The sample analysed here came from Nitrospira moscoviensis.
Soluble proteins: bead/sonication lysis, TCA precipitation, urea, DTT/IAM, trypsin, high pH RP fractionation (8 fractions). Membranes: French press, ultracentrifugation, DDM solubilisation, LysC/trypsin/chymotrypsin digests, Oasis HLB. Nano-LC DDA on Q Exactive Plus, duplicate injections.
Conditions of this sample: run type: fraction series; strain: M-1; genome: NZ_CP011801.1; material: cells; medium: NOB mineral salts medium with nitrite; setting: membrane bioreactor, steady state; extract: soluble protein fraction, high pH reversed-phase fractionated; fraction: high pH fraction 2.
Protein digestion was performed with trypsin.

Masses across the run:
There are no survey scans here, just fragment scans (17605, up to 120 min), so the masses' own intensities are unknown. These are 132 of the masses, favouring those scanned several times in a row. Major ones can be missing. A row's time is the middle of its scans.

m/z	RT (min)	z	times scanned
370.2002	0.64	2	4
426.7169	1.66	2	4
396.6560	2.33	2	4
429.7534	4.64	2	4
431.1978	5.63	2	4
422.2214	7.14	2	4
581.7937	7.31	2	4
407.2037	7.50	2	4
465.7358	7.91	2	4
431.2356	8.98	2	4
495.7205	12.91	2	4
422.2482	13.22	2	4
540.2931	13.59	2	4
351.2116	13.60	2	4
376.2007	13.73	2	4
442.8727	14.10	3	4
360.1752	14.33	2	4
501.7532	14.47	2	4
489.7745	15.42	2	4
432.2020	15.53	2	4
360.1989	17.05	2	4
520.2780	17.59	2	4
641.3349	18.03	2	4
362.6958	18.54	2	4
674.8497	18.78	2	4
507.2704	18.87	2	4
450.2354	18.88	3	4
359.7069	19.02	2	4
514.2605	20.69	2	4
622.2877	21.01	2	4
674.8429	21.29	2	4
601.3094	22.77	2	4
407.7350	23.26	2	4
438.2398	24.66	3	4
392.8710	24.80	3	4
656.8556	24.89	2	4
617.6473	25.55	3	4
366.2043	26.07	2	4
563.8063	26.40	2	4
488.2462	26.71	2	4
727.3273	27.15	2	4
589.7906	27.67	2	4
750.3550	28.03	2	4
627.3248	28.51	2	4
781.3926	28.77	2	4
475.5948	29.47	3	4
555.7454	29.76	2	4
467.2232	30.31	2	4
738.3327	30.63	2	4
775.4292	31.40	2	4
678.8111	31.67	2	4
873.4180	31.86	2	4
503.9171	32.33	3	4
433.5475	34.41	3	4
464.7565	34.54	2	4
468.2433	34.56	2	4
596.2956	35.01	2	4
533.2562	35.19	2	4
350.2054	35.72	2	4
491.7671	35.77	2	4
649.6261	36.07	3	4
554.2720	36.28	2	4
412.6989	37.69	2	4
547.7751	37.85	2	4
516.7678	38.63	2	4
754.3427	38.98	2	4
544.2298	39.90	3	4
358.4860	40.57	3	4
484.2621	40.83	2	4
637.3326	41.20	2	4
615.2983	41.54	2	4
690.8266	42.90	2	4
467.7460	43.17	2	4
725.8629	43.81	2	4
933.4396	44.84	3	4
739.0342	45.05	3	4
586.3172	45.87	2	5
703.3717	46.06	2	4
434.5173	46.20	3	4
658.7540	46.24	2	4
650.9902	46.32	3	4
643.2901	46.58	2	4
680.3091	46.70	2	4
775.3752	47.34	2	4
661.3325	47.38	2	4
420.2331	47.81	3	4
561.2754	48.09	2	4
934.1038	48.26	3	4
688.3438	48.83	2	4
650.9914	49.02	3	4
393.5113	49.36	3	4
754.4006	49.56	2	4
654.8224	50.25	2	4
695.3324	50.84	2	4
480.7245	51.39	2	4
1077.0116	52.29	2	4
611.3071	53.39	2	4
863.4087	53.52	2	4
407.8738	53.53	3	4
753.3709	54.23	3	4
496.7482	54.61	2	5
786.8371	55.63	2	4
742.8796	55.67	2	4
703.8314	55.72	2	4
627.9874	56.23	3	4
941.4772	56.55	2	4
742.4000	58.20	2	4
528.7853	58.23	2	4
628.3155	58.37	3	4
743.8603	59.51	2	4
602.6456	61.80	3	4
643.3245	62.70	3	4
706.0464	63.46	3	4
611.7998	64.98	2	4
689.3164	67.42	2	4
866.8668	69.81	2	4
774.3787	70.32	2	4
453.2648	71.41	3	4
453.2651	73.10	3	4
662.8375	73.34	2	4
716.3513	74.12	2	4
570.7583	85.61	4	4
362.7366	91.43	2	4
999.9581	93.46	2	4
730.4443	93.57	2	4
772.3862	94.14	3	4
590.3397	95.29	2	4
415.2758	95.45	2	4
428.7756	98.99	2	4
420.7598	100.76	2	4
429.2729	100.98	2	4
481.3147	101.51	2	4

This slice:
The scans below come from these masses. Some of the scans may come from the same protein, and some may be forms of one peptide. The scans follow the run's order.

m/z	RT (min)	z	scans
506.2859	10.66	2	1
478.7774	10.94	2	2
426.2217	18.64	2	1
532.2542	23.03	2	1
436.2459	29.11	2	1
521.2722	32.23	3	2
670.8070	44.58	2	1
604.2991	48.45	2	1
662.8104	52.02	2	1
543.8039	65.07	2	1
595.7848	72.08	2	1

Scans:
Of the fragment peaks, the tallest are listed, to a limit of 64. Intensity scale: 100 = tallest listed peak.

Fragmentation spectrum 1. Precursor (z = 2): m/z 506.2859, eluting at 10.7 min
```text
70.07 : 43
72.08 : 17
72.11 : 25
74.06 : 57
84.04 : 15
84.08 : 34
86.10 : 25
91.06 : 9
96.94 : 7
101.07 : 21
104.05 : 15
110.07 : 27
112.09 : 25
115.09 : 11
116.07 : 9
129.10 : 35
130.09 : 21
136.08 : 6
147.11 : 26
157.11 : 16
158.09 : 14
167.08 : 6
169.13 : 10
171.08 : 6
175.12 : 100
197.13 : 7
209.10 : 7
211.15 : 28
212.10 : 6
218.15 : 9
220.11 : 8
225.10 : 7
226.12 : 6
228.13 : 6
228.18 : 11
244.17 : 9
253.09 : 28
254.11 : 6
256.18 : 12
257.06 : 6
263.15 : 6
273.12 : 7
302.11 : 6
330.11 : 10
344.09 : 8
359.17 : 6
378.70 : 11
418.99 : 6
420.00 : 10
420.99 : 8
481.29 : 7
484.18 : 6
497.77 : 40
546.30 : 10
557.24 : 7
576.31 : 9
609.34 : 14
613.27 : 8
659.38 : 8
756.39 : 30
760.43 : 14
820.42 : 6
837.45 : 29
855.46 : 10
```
Peptide matches: {"RVPQQLDR": "secure, 99%"}
Protein: Uncharacterized protein (NITMOv2_1728, A0A0K2GB23)
Peak assignments: 175.12: y1, 70.07: immonium P, 497.77: precursor-NH3++, 756.39: y6, 837.45: b7, 112.09: immonium R-NH3, 86.10: immonium L/I, 101.07: immonium Q, 72.08: immonium V, 157.11: y1-H2O, 84.04: immonium Q-NH3, 158.09: y1-NH3, 609.34: b5, 256.18: b2, 228.18: a2, 378.70: y6++, 855.46: y7, 273.12: y2-NH3, 481.29: b4, 820.42: b7-NH3

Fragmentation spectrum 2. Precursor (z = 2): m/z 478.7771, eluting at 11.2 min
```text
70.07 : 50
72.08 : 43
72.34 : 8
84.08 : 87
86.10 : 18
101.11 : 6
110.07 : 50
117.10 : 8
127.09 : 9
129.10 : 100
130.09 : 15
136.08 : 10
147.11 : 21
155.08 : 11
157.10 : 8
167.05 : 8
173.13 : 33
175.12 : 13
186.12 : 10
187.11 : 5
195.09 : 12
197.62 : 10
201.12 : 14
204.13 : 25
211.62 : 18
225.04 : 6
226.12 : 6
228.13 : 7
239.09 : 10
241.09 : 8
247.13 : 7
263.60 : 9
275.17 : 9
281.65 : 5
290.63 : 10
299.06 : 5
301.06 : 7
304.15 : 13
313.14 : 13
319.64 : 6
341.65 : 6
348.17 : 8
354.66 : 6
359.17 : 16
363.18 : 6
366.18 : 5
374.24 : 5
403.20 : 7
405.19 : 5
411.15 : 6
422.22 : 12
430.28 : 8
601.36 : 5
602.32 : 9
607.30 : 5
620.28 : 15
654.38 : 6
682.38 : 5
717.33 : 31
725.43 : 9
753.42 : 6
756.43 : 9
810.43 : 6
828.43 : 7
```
Peptide matches: {"SLDRPIAGK": "secure, 99%"}
Protein: Penicillin-binding protein 1A (mrcA, A0A0K2GID9)
Peak assignments: 129.10: y1-H2O, 84.08: immonium K-NH3, 70.07: immonium P, 173.13: a2, 204.13: y2, 147.11: y1, 86.10: immonium L/I, 130.09: y1-NH3, 201.12: b2, 186.12: y2-H2O, 756.43: y7, 275.17: y3, 725.43: a7, 101.11: immonium K, 753.42: b7, 810.43: b8, 187.11: y2-NH3, 682.38: b6
Probably co-isolated: RAGHANPEGDAALR, charge 3, m/z 478.91; its peaks: 175.12: y1, 422.22: b4, 430.28: y4, 602.32: y6, 607.30: b6

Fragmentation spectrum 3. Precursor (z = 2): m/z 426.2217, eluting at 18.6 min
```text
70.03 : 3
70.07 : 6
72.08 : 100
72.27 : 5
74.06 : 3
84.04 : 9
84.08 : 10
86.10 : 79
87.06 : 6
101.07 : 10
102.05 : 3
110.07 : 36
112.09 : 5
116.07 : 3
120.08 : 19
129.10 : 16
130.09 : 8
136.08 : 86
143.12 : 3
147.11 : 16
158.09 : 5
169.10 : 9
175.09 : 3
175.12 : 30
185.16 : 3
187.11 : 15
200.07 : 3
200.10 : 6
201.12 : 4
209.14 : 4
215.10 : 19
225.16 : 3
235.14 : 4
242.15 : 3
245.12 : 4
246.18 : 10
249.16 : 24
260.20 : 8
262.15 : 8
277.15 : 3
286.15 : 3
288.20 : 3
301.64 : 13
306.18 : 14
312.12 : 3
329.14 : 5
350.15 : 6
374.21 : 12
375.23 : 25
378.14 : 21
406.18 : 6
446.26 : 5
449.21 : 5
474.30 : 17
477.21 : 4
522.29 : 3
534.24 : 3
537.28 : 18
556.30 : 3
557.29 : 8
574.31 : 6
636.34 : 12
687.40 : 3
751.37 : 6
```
Peptide matches: {"[Gln->pyro-Glu]-QEHVLSR": "secure, 98%"}
Protein: Penicillin-binding protein 1A (mrcA, A0A0K2GID9)
Peak assignments: 72.08: immonium V, 86.10: immonium L/I, 110.07: immonium H, 175.12: y1, 375.23: y3, 378.14: b3, 474.30: y4, 306.18: y5++, 101.07: immonium Q, 84.04: a1, 262.15: y2, 350.15: a3, 158.09: y1-NH3, 112.09: immonium R-NH3, 449.21: a4, 477.21: b4, 245.12: y2-NH3, 201.12: LS internal, 102.05: immonium E
Probably co-isolated: VDVYAQR, charge 2, m/z 425.72; its peaks: 215.10: b2, 374.21: y3, 537.28: y4, 636.34: y5, 751.37: y6

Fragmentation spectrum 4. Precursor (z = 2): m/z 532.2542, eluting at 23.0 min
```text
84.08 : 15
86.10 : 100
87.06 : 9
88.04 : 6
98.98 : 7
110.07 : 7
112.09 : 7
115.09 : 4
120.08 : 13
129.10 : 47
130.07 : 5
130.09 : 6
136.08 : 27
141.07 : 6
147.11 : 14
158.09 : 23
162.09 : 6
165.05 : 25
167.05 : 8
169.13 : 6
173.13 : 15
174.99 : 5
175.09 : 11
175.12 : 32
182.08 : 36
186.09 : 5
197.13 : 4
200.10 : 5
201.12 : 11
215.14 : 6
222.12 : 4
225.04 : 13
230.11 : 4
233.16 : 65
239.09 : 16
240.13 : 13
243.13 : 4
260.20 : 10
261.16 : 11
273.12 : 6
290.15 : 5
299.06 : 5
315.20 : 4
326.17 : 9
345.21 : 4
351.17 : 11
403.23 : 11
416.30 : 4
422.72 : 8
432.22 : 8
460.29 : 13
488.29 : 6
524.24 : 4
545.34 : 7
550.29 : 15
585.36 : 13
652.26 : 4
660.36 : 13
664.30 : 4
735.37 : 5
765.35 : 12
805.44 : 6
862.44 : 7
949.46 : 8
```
Peptide matches: {"LSEGHSATVY": "probable, 90%"}
Protein: Uncharacterized protein (NITMOv2_0599, A0A0K2G7X9)
Peak assignments: 86.10: immonium L/I, 182.08: y1, 136.08: immonium Y, 173.13: a2, 765.35: b8-H2O, 201.12: b2, 110.07: immonium H, 664.30: b7-H2O, 524.24: b5

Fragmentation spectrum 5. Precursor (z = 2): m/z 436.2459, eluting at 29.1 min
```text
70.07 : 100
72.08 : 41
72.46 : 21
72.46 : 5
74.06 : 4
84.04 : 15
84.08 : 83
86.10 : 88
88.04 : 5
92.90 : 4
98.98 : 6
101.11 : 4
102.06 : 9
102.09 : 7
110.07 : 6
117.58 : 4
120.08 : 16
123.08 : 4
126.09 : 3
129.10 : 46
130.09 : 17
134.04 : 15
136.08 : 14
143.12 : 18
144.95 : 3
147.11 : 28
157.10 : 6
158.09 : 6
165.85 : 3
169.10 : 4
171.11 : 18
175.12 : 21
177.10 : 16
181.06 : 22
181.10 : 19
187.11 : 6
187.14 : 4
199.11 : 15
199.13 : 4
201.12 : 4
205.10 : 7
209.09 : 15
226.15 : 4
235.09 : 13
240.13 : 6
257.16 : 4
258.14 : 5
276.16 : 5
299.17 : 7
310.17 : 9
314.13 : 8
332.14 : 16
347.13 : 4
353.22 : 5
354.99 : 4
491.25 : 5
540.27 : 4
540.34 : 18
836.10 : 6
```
Peptide matches: {"KQLGLPTD": "probable, 95%"}
Protein: YcfA family protein (NITMOv2_2258, A0A0K2GCT3)
Peak assignments: 70.07: immonium P, 86.10: immonium L/I, 84.08: immonium K-NH3, 540.34: b5, 332.14: y3, 134.04: y1, 84.04: immonium Q-NH3, 235.09: y2, 314.13: y3-H2O, 299.17: QLG internal, 240.13: b2-NH3, 88.04: immonium D, 353.22: b3-NH3, 101.11: a1, 74.06: immonium T, 257.16: b2

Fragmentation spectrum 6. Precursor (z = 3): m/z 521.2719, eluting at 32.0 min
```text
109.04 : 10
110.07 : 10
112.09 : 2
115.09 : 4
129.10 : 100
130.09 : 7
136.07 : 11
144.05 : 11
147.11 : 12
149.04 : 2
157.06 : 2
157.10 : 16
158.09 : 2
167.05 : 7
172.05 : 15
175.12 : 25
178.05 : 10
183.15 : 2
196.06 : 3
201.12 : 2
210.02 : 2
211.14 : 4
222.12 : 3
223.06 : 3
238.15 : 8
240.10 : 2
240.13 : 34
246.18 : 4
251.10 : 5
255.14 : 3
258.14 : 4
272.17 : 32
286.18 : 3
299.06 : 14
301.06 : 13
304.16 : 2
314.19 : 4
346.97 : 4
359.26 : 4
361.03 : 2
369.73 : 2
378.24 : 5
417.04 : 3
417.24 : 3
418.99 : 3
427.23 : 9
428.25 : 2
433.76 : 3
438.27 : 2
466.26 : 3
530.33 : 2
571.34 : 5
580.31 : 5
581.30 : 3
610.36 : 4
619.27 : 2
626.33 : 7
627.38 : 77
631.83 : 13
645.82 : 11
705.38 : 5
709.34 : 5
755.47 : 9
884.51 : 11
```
Peptide matches: {"VTVRYTGKDTHER": "uncertain, 40%"}
Protein: Uncharacterized protein (NITMOv2_0599, A0A0K2G7X9), if the peptide is right
Peak assignments: 175.12: y1, 631.83: y10++, 136.07: immonium Y, 110.07: immonium H, 112.09: immonium R-NH3, 304.16: y2, 201.12: b2, 158.09: y1-NH3

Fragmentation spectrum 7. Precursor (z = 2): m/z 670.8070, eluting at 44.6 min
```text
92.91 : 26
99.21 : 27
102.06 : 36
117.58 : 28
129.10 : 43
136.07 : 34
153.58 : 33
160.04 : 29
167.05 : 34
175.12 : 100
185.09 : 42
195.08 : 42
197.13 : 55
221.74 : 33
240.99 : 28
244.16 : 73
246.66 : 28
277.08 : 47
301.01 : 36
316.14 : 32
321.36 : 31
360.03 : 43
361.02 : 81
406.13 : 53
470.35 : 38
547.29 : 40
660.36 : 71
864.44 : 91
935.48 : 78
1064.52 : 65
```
Peptide matches: {"M[Oxidation]EEAGFITAAER": "secure, 99%"}
Protein: Penicillin-binding protein 1A (mrcA, A0A0K2GID9)
Peak assignments: 175.12: y1, 864.44: y8, 935.48: y9, 660.36: y6, 1064.52: y10, 406.13: b3, 277.08: b2, 547.29: y5, 102.06: immonium E

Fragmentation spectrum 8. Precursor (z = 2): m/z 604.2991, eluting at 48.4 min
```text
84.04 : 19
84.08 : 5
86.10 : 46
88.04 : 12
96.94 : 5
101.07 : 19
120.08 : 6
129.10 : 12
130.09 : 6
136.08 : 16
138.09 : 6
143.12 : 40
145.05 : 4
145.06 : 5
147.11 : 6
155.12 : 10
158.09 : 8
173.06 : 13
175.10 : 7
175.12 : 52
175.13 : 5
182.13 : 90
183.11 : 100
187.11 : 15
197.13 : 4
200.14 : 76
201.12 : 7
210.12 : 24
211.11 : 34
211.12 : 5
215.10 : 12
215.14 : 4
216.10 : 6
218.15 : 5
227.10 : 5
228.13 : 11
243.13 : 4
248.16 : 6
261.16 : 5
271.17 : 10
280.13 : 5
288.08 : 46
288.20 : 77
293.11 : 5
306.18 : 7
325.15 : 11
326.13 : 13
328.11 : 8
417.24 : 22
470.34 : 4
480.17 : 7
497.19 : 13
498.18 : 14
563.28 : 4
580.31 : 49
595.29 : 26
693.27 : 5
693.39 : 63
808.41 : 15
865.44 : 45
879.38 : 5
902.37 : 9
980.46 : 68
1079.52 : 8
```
Peptide matches: {"QVDGDLYEIR": "secure, 99%"}
Protein: Uncharacterized protein (NITMOv2_1741, A0A0K2GB14)
Peak assignments: 288.20: y2, 200.14: a2, 980.46: y8, 693.39: y5, 175.12: y1, 580.31: y4, 288.08: DGD internal, 86.10: immonium L/I, 865.44: y7, 211.11: b2-NH3, 595.29: precursor-H2O++, 210.12: b2-H2O, 417.24: y3, 101.07: a1, 84.04: immonium E-H2O, 136.08: immonium Y, 808.41: y6, 187.11: VD-CO internal, 498.18: b5-NH3, 497.19: b5-H2O, 326.13: b3-NH3, 173.06: DG internal, 215.10: VD internal, 88.04: immonium D, 325.15: b3-H2O, 228.13: b2, 271.17: y2-NH3, 158.09: y1-NH3, 145.06: DG-CO internal, 211.12: b2-H2O 13C, 293.11: YE internal, 243.13: EI internal, 215.14: EI-CO internal, 563.28: y4-NH3

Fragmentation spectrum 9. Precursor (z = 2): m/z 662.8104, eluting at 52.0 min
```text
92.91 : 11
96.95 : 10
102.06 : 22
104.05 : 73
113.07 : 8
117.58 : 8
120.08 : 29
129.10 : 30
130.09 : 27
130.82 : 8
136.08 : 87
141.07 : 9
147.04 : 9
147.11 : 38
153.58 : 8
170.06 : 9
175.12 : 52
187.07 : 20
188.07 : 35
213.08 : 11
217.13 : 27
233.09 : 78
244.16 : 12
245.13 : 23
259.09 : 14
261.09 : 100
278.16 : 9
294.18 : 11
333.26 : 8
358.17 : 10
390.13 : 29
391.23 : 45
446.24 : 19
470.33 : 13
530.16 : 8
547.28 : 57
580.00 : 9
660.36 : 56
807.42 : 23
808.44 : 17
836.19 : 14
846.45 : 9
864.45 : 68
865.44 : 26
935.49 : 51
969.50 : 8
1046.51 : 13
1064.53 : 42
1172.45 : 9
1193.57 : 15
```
Compared with scan 7, the neutral mass is about 15.99 Da lighter. The peaks in common include scan 7's y1, y5, y6, y8, y9 and y10. Moved by the same mass: that scan's b2 to 261.09, b3 to 390.13.
Peptide matches: {"MEEAGFITAAER": "secure, 99%"}
Protein: Penicillin-binding protein 1A (mrcA, A0A0K2GID9)
Peak assignments: 261.09: b2, 233.09: a2, 104.05: immonium M, 864.45: y8, 547.28: y5, 660.36: y6, 175.12: y1, 935.49: y9, 1064.53: y10, 390.13: b3, 120.08: immonium F, 807.42: y7, 102.06: immonium E, 446.24: y4, 1193.57: y11, 259.09: EE internal, 1046.51: y10-H2O, 358.17: y3-NH3, 846.45: y8-H2O

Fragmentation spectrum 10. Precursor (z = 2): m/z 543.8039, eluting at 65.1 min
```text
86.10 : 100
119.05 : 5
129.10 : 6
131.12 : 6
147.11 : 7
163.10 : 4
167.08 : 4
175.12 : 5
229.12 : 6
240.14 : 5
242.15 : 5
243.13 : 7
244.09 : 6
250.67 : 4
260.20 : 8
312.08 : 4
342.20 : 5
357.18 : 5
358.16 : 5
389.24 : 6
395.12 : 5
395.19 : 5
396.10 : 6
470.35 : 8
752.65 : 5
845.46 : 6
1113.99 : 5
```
Peptide matches: {"IQDILDEIK": "secure, 99%"}
Protein: Uncharacterized protein (NITMOv2_1728, A0A0K2GB23)
Peak assignments: 86.10: immonium L/I, 260.20: y2, 147.11: y1, 243.13: EI internal, 389.24: y3, 845.46: y7, 229.12: DI internal, 129.10: y1-H2O, 242.15: b2, 357.18: b3, 342.20: DIL internal, 358.16: LDE internal

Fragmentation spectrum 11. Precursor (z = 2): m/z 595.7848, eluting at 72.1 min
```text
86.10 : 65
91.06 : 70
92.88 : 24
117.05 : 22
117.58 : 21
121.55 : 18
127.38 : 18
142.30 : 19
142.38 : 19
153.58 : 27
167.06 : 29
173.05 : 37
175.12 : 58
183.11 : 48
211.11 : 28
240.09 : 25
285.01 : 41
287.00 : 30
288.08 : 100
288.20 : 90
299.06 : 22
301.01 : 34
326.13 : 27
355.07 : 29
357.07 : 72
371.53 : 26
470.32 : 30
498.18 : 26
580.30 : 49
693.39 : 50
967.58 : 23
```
Compared with scan 8, the neutral mass is about 17.03 Da lighter. Shared peaks include that scan's y1, y2, y4 and y5. Shifted by that mass: that scan's b2 to 211.11.
Peptide matches: {"[Gln->pyro-Glu]-QVDGDLYEIR": "secure, 99%"}
Protein: Uncharacterized protein (NITMOv2_1741, A0A0K2GB14)
Peak assignments: 288.08: DGD internal, 288.20: y2, 86.10: immonium L/I, 175.12: y1, 693.39: y5, 580.30: y4, 183.11: a2, 211.11: b2, 326.13: b3, 498.18: b5

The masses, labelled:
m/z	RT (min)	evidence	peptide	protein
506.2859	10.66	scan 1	RVPQQLDR	Uncharacterized protein (A0A0K2GB23)
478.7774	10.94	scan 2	SLDRPIAGK	mrcA
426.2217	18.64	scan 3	[Gln->pyro-Glu]-QEHVLSR	mrcA
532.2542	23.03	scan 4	LSEGHSATVY	Uncharacterized protein (A0A0K2G7X9)
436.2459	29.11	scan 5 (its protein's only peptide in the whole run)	KQLGLPTD	YcfA family protein (A0A0K2GCT3) (rests on one peptide)
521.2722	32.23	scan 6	VTVRYTGKDTHER (only a guess)	Uncharacterized protein (A0A0K2G7X9), if the peptide is right
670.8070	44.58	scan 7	M[Oxidation]EEAGFITAAER	mrcA
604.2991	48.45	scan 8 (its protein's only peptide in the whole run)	QVDGDLYEIR	Uncharacterized protein (A0A0K2GB14) (rests on one peptide)
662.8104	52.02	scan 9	MEEAGFITAAER	mrcA
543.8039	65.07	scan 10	IQDILDEIK	Uncharacterized protein (A0A0K2GB23)
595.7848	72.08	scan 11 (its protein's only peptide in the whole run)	[Gln->pyro-Glu]-QVDGDLYEIR	Uncharacterized protein (A0A0K2GB14) (rests on one peptide)

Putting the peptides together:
- Scans 1 and 10: 2 peptides of Uncharacterized protein (NITMOv2_1728, A0A0K2GB23). These scans cover residues 89-96 and 380-388 of its 632 residues.
- Scans 2, 3, 7 and 9: 3 peptides of Penicillin-binding protein 1A (mrcA, A0A0K2GID9). These scans cover residues 240-258 and 659-667 of its 800 residues.